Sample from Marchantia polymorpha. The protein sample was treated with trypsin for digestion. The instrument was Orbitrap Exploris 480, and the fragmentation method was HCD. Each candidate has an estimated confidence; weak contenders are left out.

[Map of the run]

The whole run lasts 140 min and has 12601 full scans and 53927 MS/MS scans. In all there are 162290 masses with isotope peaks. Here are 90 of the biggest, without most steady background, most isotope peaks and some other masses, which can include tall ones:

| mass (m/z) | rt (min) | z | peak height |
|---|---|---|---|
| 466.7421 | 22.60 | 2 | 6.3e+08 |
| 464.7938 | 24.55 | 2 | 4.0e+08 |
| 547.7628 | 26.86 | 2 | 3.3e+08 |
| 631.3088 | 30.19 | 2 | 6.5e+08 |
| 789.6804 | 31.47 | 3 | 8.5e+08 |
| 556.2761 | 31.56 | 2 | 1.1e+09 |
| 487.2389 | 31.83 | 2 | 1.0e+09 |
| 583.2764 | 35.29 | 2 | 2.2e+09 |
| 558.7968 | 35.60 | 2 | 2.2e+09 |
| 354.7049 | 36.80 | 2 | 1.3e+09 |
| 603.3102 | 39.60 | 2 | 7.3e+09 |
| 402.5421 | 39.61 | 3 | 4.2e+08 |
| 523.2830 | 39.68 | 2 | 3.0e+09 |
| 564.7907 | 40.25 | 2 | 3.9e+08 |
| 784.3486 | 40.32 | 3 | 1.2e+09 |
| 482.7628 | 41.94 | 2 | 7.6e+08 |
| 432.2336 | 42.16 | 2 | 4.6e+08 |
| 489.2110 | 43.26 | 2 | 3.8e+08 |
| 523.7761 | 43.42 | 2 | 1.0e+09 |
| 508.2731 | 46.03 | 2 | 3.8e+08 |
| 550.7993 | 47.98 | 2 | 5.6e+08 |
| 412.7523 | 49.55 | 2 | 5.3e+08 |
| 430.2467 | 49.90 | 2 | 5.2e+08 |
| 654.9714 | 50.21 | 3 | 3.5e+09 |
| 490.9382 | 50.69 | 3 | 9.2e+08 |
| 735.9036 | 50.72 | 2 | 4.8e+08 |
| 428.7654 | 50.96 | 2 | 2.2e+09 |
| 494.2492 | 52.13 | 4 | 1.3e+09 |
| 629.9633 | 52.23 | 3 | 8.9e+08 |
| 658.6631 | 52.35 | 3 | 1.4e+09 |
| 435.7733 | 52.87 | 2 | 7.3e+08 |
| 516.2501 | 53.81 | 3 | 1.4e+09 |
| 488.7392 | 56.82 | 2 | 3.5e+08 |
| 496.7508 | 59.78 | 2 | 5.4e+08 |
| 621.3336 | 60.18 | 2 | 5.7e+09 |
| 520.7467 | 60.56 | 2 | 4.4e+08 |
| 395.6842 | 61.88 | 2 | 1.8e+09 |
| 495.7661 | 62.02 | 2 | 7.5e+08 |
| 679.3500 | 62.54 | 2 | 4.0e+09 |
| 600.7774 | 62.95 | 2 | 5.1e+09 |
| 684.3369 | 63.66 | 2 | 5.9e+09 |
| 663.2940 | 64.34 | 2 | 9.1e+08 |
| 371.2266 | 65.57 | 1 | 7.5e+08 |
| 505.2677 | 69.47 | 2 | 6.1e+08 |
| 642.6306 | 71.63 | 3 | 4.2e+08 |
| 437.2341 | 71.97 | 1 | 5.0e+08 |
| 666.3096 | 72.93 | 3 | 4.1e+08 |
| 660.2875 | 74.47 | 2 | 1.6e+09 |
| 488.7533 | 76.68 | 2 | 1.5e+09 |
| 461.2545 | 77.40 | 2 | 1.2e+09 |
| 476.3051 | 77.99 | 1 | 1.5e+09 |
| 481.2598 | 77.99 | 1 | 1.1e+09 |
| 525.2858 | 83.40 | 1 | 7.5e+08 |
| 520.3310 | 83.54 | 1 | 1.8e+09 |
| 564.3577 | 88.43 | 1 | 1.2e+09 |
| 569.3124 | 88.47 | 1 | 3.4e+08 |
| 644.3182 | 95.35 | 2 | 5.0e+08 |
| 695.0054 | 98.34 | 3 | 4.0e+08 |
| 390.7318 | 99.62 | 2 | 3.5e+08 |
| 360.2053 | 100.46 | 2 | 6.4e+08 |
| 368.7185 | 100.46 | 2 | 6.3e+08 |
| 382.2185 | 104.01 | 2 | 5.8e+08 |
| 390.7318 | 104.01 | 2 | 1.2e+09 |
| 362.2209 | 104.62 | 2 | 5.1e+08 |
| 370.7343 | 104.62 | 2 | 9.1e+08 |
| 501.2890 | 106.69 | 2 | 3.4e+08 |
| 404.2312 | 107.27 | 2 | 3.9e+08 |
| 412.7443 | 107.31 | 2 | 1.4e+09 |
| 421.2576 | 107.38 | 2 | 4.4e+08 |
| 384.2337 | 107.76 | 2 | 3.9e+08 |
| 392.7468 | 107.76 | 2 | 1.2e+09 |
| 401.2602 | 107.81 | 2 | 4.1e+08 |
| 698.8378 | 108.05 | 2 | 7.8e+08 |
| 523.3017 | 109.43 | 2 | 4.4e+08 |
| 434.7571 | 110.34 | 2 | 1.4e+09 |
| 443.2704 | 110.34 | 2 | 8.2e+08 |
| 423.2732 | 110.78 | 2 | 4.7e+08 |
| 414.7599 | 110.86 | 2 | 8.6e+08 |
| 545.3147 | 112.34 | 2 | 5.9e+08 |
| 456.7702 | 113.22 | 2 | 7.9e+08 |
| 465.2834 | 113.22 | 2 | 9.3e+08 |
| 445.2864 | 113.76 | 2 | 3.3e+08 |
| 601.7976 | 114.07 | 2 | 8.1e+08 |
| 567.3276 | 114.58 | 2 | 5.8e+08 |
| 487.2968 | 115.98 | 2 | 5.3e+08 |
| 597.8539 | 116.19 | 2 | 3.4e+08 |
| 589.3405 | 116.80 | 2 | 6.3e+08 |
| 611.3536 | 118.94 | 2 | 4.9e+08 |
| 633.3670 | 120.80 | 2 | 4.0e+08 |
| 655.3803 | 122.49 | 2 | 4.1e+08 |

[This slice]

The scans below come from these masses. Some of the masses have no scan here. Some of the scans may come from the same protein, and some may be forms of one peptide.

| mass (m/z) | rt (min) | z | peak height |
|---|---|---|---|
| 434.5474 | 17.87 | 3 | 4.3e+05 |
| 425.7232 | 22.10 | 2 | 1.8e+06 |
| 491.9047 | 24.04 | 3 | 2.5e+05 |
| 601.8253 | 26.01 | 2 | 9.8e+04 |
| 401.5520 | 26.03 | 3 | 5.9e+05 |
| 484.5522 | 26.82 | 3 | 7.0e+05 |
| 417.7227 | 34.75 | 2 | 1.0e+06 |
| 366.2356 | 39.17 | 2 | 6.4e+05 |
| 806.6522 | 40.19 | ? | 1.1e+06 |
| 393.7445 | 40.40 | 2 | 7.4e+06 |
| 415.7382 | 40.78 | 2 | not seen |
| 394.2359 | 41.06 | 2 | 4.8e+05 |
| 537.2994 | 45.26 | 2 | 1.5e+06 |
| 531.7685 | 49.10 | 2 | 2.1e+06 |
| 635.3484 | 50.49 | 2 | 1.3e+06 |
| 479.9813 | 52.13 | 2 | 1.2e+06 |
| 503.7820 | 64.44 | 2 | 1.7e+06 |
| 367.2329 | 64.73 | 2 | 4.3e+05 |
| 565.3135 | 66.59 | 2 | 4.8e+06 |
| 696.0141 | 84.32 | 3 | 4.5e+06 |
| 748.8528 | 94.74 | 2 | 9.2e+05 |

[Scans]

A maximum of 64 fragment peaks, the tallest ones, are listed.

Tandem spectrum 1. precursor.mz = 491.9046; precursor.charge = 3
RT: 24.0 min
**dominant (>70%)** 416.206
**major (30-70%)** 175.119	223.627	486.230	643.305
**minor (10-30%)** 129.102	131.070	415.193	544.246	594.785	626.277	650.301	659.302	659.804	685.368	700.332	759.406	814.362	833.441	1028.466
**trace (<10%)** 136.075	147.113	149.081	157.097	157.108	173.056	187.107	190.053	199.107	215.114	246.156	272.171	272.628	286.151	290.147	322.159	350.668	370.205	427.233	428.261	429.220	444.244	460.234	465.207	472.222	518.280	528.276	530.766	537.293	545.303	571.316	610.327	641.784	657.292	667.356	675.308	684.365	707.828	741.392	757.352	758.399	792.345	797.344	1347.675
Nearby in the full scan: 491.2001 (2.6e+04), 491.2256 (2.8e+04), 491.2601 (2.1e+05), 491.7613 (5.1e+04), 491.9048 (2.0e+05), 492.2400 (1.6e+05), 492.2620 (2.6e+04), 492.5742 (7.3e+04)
Possible sequences:
1. REELDGGGVDRDR [99%]
Source protein: Uncharacterized protein (AXG93_312s1090, A0A176W6C9)
Peak identities: 129.102 internal GV-CO, 157.097 internal GV, 157.108 y1-H2O, 173.056 internal DG, 175.119 y1, 215.114 y3-NH3²⁺, 223.627 y3²⁺, 272.628 y4-NH3²⁺, 286.151 b2, 290.147 y2, 322.159 b5²⁺, 350.668 b6²⁺, 415.193 b3, 416.206 y8²⁺, 429.220 y3-NH3, 465.207 y9-NH3²⁺, 486.230 precursor-NH3³⁺, 528.276 b4, 544.246 y4-NH3, 594.785 y11²⁺, 626.277 b5-NH3, 641.784 b12-NH3²⁺, 643.305 b5, 650.301 b12²⁺, 659.302 y12²⁺, 659.804 y12²⁺ iso1, 700.332 b6, 757.352 b7, 797.344 b8-NH3, 814.362 b8, 1028.466 b10

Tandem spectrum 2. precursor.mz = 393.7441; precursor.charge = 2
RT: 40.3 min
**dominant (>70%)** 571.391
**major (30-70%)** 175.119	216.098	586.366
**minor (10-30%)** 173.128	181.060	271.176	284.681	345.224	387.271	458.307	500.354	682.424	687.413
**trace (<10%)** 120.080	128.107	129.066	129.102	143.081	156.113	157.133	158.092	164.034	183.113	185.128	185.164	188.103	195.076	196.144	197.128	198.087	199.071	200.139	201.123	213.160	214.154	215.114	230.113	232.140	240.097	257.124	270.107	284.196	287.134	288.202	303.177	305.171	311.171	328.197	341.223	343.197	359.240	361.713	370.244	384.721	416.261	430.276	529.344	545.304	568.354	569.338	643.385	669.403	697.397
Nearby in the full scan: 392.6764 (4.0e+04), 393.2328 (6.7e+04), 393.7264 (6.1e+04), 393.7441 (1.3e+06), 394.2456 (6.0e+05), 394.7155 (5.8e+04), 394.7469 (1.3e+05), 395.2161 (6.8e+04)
Possible sequences:
1. SQAIVLR [85%]
2. something else [15%]
Source protein: Dolichyl-diphosphooligosaccharide--protein glycosyltransferase subunit 1 (AXG93_4476s1080, A0A176W6K3)
Peak identities: 157.133 internal AI-CO, 158.092 y1-NH3, 175.119 y1, 185.128 internal AI, 185.164 internal IV-CO, 188.103 a2, 198.087 b2-H2O, 199.071 b2-NH3, 213.160 internal IV, 216.098 b2, 270.107 b3-NH3, 271.176 y2-NH3, 284.196 internal AIV, 287.134 b3, 288.202 y2, 370.244 y3-NH3, 387.271 y3, 500.354 y4, 571.391 y5, 682.424 y6-NH3
Likely also present: VTQILGR (2+, m/z 393.75): 201.123 b2, 232.140 y2, 345.224 y3, 458.307 y4, 586.366 y5, 687.413 y6

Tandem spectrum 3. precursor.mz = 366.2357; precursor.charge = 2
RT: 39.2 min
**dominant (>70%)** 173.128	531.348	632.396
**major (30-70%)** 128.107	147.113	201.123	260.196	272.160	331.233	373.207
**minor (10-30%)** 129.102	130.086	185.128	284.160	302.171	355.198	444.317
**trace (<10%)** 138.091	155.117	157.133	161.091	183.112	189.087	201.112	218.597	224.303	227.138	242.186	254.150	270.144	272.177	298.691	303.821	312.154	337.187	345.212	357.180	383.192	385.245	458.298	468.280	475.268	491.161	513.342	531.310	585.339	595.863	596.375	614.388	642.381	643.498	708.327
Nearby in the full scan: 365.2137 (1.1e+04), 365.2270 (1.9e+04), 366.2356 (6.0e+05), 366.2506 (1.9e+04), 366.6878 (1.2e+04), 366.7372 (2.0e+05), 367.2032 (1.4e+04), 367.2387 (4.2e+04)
Possible sequences:
1. VTSIALK [98%]
Source protein: DnaJ homologue subfamily C GRV2/DNAJC13 N-terminal domain-containing protein (AXG93_857s1430, A0A176WCD4)
Peak identities: 129.102 y1-H2O, 130.086 y1-NH3, 147.113 y1, 157.133 internal IA-CO, 161.091 internal TS-CO, 173.128 a2, 183.112 b2-H2O, 185.128 internal IA, 189.087 internal TS, 201.123 b2, 242.186 y2-H2O, 254.150 internal SIA-H2O, 260.196 y2, 270.144 b3-H2O, 272.160 internal SIA, 284.160 internal TSI-H2O, 302.171 internal TSI, 331.233 y3, 373.207 internal TSIA, 385.245 internal SIAL, 444.317 y4, 513.342 y5-H2O, 531.348 y5, 614.388 y6-H2O, 632.396 y6

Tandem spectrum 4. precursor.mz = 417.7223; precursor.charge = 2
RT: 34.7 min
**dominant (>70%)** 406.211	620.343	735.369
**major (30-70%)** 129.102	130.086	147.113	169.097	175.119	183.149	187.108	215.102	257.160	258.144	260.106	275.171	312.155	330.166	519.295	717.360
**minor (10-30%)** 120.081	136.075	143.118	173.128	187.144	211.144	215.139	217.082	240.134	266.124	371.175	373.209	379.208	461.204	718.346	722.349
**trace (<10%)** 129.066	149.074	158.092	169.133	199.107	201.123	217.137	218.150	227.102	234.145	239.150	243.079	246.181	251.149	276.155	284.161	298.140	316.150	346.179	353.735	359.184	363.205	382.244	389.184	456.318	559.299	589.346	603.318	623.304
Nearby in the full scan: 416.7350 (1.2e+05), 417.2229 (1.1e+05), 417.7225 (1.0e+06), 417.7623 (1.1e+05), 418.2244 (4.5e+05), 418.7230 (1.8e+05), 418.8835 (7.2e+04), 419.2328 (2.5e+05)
Possible sequences:
1. VDTLMQK [99%]
Source protein: Dolichyl-diphosphooligosaccharide--protein glycosyltransferase subunit 1 (AXG93_4476s1080, A0A176W6K3)
Peak identities: 129.102 y1-H2O, 130.086 y1-NH3, 147.113 y1, 187.108 a2, 187.144 internal TL-CO, 215.102 b2, 215.139 internal TL, 217.082 internal DT, 257.160 y2-H2O, 258.144 y2-NH3, 260.106 internal MQ, 275.171 y2, 298.140 b3-H2O, 312.155 internal DTL-H2O, 316.150 b3, 330.166 internal DTL, 346.179 internal TLM, 359.184 y6-H2O²⁺, 389.184 y3-NH3, 406.211 y3, 461.204 internal DTLM, 519.295 y4, 603.318 y5-NH3, 620.343 y5, 717.360 y6-H2O, 718.346 y6-NH3, 735.369 y6

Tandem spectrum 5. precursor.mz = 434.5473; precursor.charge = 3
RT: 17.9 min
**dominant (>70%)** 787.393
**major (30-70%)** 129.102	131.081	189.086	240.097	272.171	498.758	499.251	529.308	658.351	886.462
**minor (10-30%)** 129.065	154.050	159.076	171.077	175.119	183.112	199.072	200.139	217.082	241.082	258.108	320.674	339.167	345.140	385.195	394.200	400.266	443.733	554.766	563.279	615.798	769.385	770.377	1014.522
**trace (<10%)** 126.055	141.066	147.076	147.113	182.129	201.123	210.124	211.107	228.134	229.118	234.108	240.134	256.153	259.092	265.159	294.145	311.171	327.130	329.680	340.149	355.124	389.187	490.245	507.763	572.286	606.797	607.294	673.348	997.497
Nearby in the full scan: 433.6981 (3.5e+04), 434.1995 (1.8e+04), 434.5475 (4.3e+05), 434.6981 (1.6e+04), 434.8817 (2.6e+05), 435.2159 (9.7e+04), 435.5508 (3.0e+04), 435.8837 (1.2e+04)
Possible sequences:
1. ASEQVEEEKPR [99%]
Source protein: MICOS complex subunit MIC60 (AXG93_3818s1240, A0A176VK28)
Peak identities: 131.081 a2, 141.066 b2-H2O, 159.076 b2, 175.119 y1, 189.086 internal SE-CO, 199.072 internal SE-H2O, 200.139 internal QV-CO, 201.123 internal VE-CO, 211.107 internal VE-H2O, 217.082 internal SE, 228.134 internal QV, 229.118 internal VE, 240.097 internal EQ-H2O, 241.082 internal EE-H2O, 256.153 y4-H2O²⁺, 258.108 internal EQ, 259.092 internal EE, 265.159 y4²⁺, 272.171 y2, 320.674 y5-H2O²⁺, 327.130 internal SEQ-H2O, 329.680 y5²⁺, 345.140 internal SEQ, 385.195 y6-H2O²⁺, 394.200 y6²⁺, 400.266 y3, 443.733 y7²⁺, 498.758 y8-H2O²⁺, 499.251 y8-NH3²⁺, 507.763 y8²⁺, 529.308 y4, 563.279 y9-H2O²⁺, 572.286 y9²⁺, 606.797 y10-H2O²⁺, 607.294 y10-H2O²⁺ iso1, 615.798 y10²⁺, 658.351 y5, 769.385 y6-H2O, 787.393 y6, 886.462 y7, 997.497 y8-NH3, 1014.522 y8

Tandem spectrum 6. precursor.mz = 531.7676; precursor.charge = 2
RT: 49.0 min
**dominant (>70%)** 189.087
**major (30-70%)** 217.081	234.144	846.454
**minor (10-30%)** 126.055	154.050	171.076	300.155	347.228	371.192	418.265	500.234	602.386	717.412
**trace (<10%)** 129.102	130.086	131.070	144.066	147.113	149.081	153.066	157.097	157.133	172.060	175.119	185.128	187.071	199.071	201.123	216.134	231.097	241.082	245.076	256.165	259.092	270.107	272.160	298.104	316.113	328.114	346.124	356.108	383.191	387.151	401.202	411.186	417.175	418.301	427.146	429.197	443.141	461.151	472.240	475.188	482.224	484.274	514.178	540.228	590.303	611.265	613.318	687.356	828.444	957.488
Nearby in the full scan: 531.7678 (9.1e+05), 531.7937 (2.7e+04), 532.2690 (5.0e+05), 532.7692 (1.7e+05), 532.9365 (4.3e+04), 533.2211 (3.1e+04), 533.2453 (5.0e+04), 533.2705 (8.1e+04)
Possible sequences:
1. SEEDALAISK [99%]
Source protein: Carbamoyl phosphate synthase arginine-specific large chain, chloroplastic (Mp_4g19600, A0AAF6BBN6)
Peak identities: 129.102 y1-H2O, 130.086 y1-NH3, 147.113 y1, 157.133 internal AL-CO, 185.128 internal AL, 187.071 internal DA, 189.087 a2, 199.071 b2-H2O, 201.123 internal IS, 216.134 y2-H2O, 217.081 b2, 231.097 internal EE-CO, 234.144 y2, 241.082 internal EE-H2O, 245.076 internal ED, 256.165 internal ALA, 259.092 internal EE, 272.160 internal AIS, 298.104 internal EDA-H2O, 300.155 internal DAL, 316.113 internal EDA, 328.114 b3-H2O, 346.124 b3, 347.228 y3, 371.192 internal DALA, 418.265 y4, 429.197 internal EDAL, 443.141 b4-H2O, 461.151 b4, 514.178 b5-H2O, 602.386 y6, 717.412 y7, 828.444 y8-H2O, 846.454 y8, 957.488 y9-H2O

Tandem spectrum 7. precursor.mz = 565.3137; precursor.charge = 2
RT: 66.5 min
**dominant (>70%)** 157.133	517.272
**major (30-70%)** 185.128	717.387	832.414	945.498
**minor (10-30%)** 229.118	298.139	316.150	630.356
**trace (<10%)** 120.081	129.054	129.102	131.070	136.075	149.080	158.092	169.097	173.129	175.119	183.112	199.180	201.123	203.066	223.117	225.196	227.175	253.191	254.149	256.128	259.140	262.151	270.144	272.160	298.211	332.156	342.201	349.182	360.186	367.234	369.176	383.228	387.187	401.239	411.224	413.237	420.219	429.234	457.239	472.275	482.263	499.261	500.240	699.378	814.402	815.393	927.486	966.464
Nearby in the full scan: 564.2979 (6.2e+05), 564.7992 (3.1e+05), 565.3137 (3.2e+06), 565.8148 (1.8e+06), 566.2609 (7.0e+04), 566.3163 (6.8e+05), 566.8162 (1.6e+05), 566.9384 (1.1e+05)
Possible sequences:
1. AILDSLPASSR [99%]
Source protein: Dolichyl-diphosphooligosaccharide--protein glycosyltransferase subunit 1 (AXG93_4476s1080, A0A176W6K3)
Peak identities: 157.133 a2, 158.092 y1-NH3, 169.097 internal PA, 173.129 internal SL-CO, 175.119 y1, 183.112 internal SL-H2O, 185.128 b2, 199.180 internal IL-CO, 201.123 internal SL, 203.066 internal DS, 227.175 internal IL, 229.118 internal LD, 256.128 internal PAS, 259.140 y5²⁺, 262.151 y2, 298.139 internal LDS-H2O, 298.211 b3, 316.150 internal LDS, 332.156 y3-NH3, 342.201 internal ILD, 349.182 y3, 413.237 b4, 420.219 y4, 429.234 internal ILDS, 482.263 b5-H2O, 499.261 y5-H2O, 500.240 y5-NH3, 517.272 y5, 630.356 y6, 699.378 y7-H2O, 717.387 y7, 814.402 y8-H2O, 815.393 y8-NH3, 832.414 y8, 927.486 y9-H2O, 945.498 y9

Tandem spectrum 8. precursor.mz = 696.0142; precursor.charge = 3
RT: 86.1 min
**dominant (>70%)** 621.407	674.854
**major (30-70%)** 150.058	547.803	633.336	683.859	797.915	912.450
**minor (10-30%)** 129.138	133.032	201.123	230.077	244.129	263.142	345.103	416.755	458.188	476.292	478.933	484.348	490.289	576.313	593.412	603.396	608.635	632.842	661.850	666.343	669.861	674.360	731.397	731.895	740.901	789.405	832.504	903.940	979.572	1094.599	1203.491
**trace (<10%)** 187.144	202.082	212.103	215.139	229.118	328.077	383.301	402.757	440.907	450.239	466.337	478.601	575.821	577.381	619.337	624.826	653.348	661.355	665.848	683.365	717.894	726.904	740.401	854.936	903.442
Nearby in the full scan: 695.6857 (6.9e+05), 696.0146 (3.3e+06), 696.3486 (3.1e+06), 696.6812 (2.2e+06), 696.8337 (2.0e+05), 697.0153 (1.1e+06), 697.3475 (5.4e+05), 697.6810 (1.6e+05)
Possible sequences: none found

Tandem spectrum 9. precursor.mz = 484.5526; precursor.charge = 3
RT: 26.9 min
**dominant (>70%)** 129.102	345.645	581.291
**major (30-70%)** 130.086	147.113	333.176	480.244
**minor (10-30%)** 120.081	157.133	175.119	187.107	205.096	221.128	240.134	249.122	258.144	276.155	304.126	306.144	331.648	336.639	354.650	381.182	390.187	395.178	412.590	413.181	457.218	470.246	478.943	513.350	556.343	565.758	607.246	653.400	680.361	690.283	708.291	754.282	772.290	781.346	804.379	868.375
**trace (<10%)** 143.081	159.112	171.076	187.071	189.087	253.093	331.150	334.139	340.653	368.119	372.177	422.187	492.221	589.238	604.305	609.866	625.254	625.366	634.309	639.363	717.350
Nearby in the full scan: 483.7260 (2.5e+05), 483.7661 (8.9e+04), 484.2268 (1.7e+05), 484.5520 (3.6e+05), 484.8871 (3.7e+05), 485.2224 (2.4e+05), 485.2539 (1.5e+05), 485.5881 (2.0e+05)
Possible sequences:
1. EKHDDM[+15.9949]VTFGEK [99%]
Source protein: Uncharacterized protein (AXG93_4201s1430, A0A176WD93)
Peak identities: 120.081 F immonium, 129.102 y1-H2O, 130.086 y1-NH3, 147.113 y1, 240.134 b2-H2O, 258.144 b2, 276.155 y2, 304.126 b5-H2O²⁺, 306.144 internal TFG, 333.176 y3, 334.139 internal FGE, 368.119 internal HDD, 480.244 y4, 492.221 b4-H2O, 581.291 y5, 589.238 y10-NH3²⁺, 607.246 b5-H2O, 625.254 b5, 680.361 y6, 708.291 b6-CH4SO, 754.282 b6-H2O, 772.290 b6

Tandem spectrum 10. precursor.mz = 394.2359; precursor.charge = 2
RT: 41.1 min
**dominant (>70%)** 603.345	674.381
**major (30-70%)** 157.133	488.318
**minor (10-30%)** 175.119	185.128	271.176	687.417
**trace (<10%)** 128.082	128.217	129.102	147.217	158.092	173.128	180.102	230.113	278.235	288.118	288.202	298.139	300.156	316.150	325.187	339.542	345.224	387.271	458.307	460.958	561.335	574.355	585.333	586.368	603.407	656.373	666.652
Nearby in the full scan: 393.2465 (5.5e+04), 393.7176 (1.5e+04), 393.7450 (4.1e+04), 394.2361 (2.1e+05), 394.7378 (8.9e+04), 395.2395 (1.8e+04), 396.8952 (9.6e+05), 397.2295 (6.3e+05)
Possible sequences:
1. LADTVIR [50%]
2. LADTVLR [50%]
Source protein: DnaJ homologue subfamily C GRV2/DNAJC13 N-terminal domain-containing protein (AXG93_857s1430, A0A176WCD4)
Peak identities (best match): 157.133 a2, 158.092 y1-NH3, 175.119 y1, 185.128 b2, 271.176 y2-NH3, 288.118 internal ADT, 288.202 y2, 298.139 internal DTV-H2O, 300.156 b3, 316.150 internal DTV, 387.271 y3, 488.318 y4, 585.333 y5-H2O, 603.345 y5, 656.373 y6-H2O, 674.381 y6

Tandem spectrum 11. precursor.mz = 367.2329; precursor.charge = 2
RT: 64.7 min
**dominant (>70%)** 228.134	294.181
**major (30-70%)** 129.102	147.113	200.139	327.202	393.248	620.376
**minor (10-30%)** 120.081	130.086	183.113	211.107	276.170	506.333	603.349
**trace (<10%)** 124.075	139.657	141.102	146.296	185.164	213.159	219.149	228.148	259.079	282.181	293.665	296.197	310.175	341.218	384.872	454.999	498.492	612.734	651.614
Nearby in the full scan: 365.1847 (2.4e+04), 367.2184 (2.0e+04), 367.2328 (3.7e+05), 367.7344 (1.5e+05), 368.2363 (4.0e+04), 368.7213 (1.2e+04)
Possible sequences:
1. IGGLFVK [90%]
2. IGGLVFK [10%]
Source protein: DnaJ homologue subfamily C GRV2/DNAJC13 N-terminal domain-containing protein (AXG93_857s1430, A0A176WCD4)
Peak identities (best match): 120.081 F immonium, 129.102 y1-H2O, 130.086 y1-NH3, 147.113 y1, 200.139 a3, 228.134 b3, 282.181 y5²⁺, 341.218 b4, 393.248 y3, 506.333 y4, 603.349 y6-NH3, 620.376 y6

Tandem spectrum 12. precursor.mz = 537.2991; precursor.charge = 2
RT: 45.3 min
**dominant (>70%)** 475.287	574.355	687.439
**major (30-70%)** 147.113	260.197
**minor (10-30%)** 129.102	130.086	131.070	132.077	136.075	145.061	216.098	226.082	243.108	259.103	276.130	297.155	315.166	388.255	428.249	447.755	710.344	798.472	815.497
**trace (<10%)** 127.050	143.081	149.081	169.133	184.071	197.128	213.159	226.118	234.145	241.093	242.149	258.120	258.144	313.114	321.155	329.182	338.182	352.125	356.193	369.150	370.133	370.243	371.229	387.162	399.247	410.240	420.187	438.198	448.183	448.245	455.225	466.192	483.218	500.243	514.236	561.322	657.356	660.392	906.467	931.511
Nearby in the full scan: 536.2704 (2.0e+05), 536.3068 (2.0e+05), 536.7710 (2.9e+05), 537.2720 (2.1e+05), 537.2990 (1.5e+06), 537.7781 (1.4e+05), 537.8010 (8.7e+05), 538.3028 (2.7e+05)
Possible sequences:
1. GSNQLVSQIK [99%]
Source protein: Uncharacterized protein (AXG93_4201s1430, A0A176WD93)
Peak identities: 127.050 b2-H2O, 129.102 y1-H2O, 130.086 y1-NH3, 145.061 b2, 147.113 y1, 213.159 internal LV, 216.098 internal SQ, 241.093 b3-H2O, 242.149 internal QL, 243.108 internal NQ, 259.103 b3, 260.197 y2, 297.155 internal VSQ-H2O, 315.166 internal VSQ, 329.182 internal SQI, 356.193 internal NQL, 369.150 b4-H2O, 370.133 b4-NH3, 370.243 y3-H2O, 371.229 y3-NH3, 387.162 b4, 388.255 y3, 399.247 y7-H2O²⁺, 428.249 internal QLVS, 475.287 y4, 483.218 b5-NH3, 500.243 b5, 574.355 y5, 687.439 y6, 798.472 y7-NH3, 815.497 y7

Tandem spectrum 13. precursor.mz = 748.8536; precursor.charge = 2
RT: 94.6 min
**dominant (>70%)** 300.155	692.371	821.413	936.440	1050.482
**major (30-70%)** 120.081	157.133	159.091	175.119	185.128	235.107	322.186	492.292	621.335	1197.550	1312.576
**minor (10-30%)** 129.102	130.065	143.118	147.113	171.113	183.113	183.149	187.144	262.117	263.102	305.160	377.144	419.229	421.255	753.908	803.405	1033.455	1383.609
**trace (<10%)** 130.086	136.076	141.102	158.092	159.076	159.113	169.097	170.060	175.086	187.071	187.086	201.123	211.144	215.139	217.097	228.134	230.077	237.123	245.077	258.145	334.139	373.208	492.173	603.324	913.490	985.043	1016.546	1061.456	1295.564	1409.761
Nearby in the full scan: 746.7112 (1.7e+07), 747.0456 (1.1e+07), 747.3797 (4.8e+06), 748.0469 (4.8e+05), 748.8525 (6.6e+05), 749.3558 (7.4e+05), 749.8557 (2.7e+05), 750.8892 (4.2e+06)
Possible sequences:
1. LADFNDEAEAVFR [99%]
Source protein: DnaJ homologue subfamily C GRV2/DNAJC13 N-terminal domain-containing protein (AXG93_857s1430, A0A176WCD4)
Peak identities: 120.081 F immonium, 143.118 internal AV-CO, 157.133 a2, 158.092 y1-NH3, 159.076 internal AD-CO, 171.113 internal AV, 175.119 y1, 185.128 b2, 187.071 internal AD, 230.077 internal ND, 235.107 internal DF-CO, 245.077 internal DE, 262.117 internal FN, 263.102 internal DF, 300.155 b3, 305.160 y2-NH3, 322.186 y2, 334.139 internal ADF, 377.144 internal DFN, 421.255 y3, 492.173 internal DFND, 492.292 y4, 603.324 y5-H2O, 621.335 y5, 692.371 y6, 803.405 y7-H2O, 821.413 y7, 936.440 y8, 1033.455 y9-NH3, 1050.482 y9, 1197.550 y10, 1312.576 y11, 1383.609 y12

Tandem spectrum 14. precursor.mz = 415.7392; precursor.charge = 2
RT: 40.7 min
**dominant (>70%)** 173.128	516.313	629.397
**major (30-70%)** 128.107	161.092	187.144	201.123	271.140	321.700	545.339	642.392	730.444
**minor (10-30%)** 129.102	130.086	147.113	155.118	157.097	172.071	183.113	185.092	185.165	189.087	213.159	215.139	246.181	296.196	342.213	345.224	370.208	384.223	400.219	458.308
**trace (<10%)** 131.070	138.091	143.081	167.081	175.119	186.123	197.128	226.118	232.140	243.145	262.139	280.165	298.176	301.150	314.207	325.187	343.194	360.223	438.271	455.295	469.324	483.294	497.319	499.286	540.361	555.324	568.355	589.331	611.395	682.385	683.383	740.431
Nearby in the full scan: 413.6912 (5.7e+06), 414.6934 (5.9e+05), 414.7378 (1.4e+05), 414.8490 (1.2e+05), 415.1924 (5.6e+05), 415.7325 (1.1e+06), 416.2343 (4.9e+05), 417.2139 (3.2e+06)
Possible sequences:
1. TSPSLIGR [95%]
Source protein: Uncharacterized protein (AXG93_4201s1430, A0A176WD93)
Peak identities: 161.092 a2, 175.119 y1, 189.087 b2, 232.140 y2, 280.165 internal PSL-H2O, 298.176 internal PSL, 321.700 y6²⁺, 345.224 y3, 458.308 y4, 545.339 y5, 642.392 y6
Likely also present: VTIVGNVK (2+, m/z 415.26): 147.113 y1, 201.123 b2, 246.181 y2, 314.207 b3, 360.223 y3, 516.313 y5, 629.397 y6, 730.444 y7

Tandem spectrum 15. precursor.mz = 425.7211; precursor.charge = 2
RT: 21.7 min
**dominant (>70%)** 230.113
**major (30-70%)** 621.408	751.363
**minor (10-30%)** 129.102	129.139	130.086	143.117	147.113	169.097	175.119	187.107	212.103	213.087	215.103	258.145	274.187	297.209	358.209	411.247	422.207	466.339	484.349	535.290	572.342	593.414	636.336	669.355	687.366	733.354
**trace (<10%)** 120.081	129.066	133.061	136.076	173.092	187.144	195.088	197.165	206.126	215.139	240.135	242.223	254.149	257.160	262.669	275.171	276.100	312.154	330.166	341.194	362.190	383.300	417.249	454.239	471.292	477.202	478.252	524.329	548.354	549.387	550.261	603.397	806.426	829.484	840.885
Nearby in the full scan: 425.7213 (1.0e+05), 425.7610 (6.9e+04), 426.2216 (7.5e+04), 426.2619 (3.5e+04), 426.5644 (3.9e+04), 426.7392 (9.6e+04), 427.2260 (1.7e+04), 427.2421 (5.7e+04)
Compared with scan 4, the neutral mass is about 16.00 Da heavier. Shared peaks include that scan's b2, y1 and y2. Shifted by that mass: scan 4's y3 to 422.207, y4 to 535.290, y5 to 636.336, y6 to 751.363.
Possible sequences:
1. VDTLM[+15.9949]QK [99%]
Source protein: Dolichyl-diphosphooligosaccharide--protein glycosyltransferase subunit 1 (AXG93_4476s1080, A0A176W6K3)
Peak identities: 129.102 y1-H2O, 130.086 y1-NH3, 147.113 y1, 187.107 a2, 215.103 b2, 257.160 y2-H2O, 258.145 y2-NH3, 275.171 y2, 312.154 internal DTL-H2O, 330.166 internal DTL, 358.209 y3-CH4SO, 422.207 y3, 471.292 y4-CH4SO, 477.202 internal DTLM[+15.9949], 535.290 y4, 572.342 y5-CH4SO, 636.336 y5, 687.366 y6-CH4SO, 733.354 y6-H2O, 751.363 y6

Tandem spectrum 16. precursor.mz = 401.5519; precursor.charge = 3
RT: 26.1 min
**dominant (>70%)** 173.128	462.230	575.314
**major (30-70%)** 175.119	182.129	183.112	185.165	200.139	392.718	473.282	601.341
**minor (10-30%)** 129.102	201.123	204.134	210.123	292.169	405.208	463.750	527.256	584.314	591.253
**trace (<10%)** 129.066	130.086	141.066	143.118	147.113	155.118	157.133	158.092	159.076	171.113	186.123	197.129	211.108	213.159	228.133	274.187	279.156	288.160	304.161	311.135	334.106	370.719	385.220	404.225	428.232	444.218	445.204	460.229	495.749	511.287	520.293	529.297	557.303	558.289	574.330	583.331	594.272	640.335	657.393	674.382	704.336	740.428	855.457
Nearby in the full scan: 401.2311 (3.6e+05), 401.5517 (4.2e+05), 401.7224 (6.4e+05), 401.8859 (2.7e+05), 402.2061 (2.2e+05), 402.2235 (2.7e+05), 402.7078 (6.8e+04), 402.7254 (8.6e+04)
Possible sequences:
1. VLADM[+15.9949]KEPVGK [90%]
Source protein: Uncharacterized protein (AXG93_4201s1430, A0A176WD93)
Peak identities: 129.102 y1-H2O, 130.086 y1-NH3, 147.113 y1, 185.165 a2, 186.123 y2-H2O, 204.134 y2, 213.159 b2, 428.232 y8-CH4SO²⁺, 460.229 y8²⁺, 463.750 y9-CH4SO²⁺, 495.749 y9²⁺, 511.287 y5-H2O, 529.297 y5, 657.393 y6, 740.428 y7-CH4SO, 855.457 y8-CH4SO
Likely also present: QVLGTER (2+, m/z 401.72): 175.119 y1, 228.133 b2, 304.161 y2, 405.208 y3, 462.230 y4, 575.314 y5, 674.382 y6

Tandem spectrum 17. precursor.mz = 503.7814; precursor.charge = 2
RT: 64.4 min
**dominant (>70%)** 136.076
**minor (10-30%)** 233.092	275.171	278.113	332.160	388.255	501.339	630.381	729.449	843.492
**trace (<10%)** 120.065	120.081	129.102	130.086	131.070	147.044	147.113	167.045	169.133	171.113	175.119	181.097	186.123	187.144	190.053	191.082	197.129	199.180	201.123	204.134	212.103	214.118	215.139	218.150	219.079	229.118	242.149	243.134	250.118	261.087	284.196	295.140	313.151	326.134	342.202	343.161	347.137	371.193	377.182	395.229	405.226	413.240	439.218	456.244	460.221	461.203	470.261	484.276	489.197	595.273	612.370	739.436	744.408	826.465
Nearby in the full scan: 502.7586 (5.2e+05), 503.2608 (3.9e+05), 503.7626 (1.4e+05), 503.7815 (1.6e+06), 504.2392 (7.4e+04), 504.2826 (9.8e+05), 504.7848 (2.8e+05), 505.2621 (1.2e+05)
Possible sequences:
1. YNVELIGAK [99%]
Source protein: Carbamoyl phosphate synthase arginine-specific large chain, chloroplastic (Mp_4g19600, A0AAF6BBN6)
Peak identities: 129.102 y1-H2O, 130.086 y1-NH3, 136.076 Y immonium, 147.113 y1, 171.113 internal IG, 186.123 internal NV-CO, 201.123 y2-NH3, 214.118 internal NV, 215.139 internal EL-CO, 218.150 y2, 229.118 internal VE, 242.149 internal IGA, 243.134 internal EL, 250.118 a2, 261.087 b2-NH3, 275.171 y3, 278.113 b2, 284.196 internal LIG, 342.202 internal VEL, 343.161 internal NVE, 377.182 b3, 388.255 y4, 413.240 internal ELIG, 456.244 internal NVEL, 489.197 b4-NH3, 501.339 y5, 612.370 y6-H2O, 630.381 y6, 729.449 y7, 826.465 y8-NH3, 843.492 y8

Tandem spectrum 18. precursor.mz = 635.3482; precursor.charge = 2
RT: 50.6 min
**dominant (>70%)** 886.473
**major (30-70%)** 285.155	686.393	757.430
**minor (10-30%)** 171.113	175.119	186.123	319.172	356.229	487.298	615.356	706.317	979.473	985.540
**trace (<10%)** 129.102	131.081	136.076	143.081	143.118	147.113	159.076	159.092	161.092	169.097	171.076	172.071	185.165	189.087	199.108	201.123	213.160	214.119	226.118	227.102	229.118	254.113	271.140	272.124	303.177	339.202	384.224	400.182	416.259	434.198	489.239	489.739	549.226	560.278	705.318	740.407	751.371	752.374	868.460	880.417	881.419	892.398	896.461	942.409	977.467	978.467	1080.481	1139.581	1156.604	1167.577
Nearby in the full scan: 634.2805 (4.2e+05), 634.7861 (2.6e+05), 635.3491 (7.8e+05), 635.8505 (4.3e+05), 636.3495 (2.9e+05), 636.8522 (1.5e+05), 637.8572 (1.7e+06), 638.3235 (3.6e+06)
Possible sequences:
1. LGNVEAAQAIQR [99%]
Source protein: Uncharacterized protein (AXG93_312s1090, A0A176W6C9)
Peak identities: 143.081 internal AA, 143.118 a2, 171.113 b2, 172.071 internal GN, 175.119 y1, 186.123 internal NV-CO, 201.123 internal VE-CO, 214.119 internal NV, 229.118 internal VE, 254.113 internal EAA-H2O, 271.140 internal GNV, 272.124 internal EAA, 285.155 b3, 303.177 y2, 356.229 a4, 384.224 b4, 400.182 internal GNVE, 416.259 y3, 487.298 y4, 615.356 y5, 686.393 y6, 740.407 y7-NH3, 757.430 y7, 868.460 y8-H2O, 886.473 y8, 985.540 y9, 1139.581 y11-NH3, 1156.604 y11

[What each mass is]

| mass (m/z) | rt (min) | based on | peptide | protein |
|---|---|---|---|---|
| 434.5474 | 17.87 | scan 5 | ASEQVEEEKPR | MICOS complex subunit MIC60 (A0A176VK28) |
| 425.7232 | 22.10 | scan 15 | VDTLM[+15.9949]QK | Dolichyl-diphosphooligosaccharide--protein glycosyltransferase subunit 1 (A0A176W6K3) |
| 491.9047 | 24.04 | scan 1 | REELDGGGVDRDR | Uncharacterized protein (A0A176W6C9) |
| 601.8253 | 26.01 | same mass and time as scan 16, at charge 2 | VLADM[+15.9949]KEPVGK | Uncharacterized protein (A0A176WD93) |
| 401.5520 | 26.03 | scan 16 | VLADM[+15.9949]KEPVGK | Uncharacterized protein (A0A176WD93) |
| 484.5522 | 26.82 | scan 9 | EKHDDM[+15.9949]VTFGEK | Uncharacterized protein (A0A176WD93) |
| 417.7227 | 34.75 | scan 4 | VDTLMQK | Dolichyl-diphosphooligosaccharide--protein glycosyltransferase subunit 1 (A0A176W6K3) |
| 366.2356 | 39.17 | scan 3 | VTSIALK | DnaJ homologue subfamily C GRV2/DNAJC13 N-terminal domain-containing protein (A0A176WCD4) |
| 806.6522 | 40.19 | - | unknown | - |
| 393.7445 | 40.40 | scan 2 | SQAIVLR | Dolichyl-diphosphooligosaccharide--protein glycosyltransferase subunit 1 (A0A176W6K3) |
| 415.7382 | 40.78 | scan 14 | TSPSLIGR | Uncharacterized protein (A0A176WD93) |
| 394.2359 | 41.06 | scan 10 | LADTVIR (I or L uncertain) | DnaJ homologue subfamily C GRV2/DNAJC13 N-terminal domain-containing protein (A0A176WCD4) |
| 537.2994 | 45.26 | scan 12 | GSNQLVSQIK | Uncharacterized protein (A0A176WD93) |
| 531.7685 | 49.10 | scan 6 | SEEDALAISK | Carbamoyl phosphate synthase arginine-specific large chain, chloroplastic (A0AAF6BBN6) |
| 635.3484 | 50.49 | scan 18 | LGNVEAAQAIQR | Uncharacterized protein (A0A176W6C9) |
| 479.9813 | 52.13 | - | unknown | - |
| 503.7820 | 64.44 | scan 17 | YNVELIGAK | Carbamoyl phosphate synthase arginine-specific large chain, chloroplastic (A0AAF6BBN6) |
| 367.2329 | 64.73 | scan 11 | IGGLFVK | DnaJ homologue subfamily C GRV2/DNAJC13 N-terminal domain-containing protein (A0A176WCD4) |
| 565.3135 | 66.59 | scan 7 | AILDSLPASSR | Dolichyl-diphosphooligosaccharide--protein glycosyltransferase subunit 1 (A0A176W6K3) |
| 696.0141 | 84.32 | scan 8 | unknown | - |
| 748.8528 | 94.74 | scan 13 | LADFNDEAEAVFR | DnaJ homologue subfamily C GRV2/DNAJC13 N-terminal domain-containing protein (A0A176WCD4) |

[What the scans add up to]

- Scans 1 and 18: 2 peptides of Uncharacterized protein (AXG93_312s1090, A0A176W6C9). These scans cover residues 174-186 and 591-602 of its 614 residues.
- Scans 2, 4, 7 and 15: 3 peptides of Dolichyl-diphosphooligosaccharide--protein glycosyltransferase subunit 1 (AXG93_4476s1080, A0A176W6K3). These scans cover residues 93-99, 537-547 and 554-560 of its 615 residues.
- Scans 3, 10, 11 and 13: 4 peptides of DnaJ homologue subfamily C GRV2/DNAJC13 N-terminal domain-containing protein (AXG93_857s1430, A0A176WCD4). These scans cover residues 119-125, 1584-1590, 2286-2298 and 2378-2384 of its 2974 residues.
- Scans 6 and 17: 2 peptides of Carbamoyl phosphate synthase arginine-specific large chain, chloroplastic (Mp_4g19600, A0AAF6BBN6). These scans cover residues 226-234 and 824-833 of its 1210 residues.
- Scans 9, 12, 14 and 16: 4 peptides of Uncharacterized protein (AXG93_4201s1430, A0A176WD93). These scans cover residues 395-406, 526-533, 550-560 and 666-675 of its 909 residues.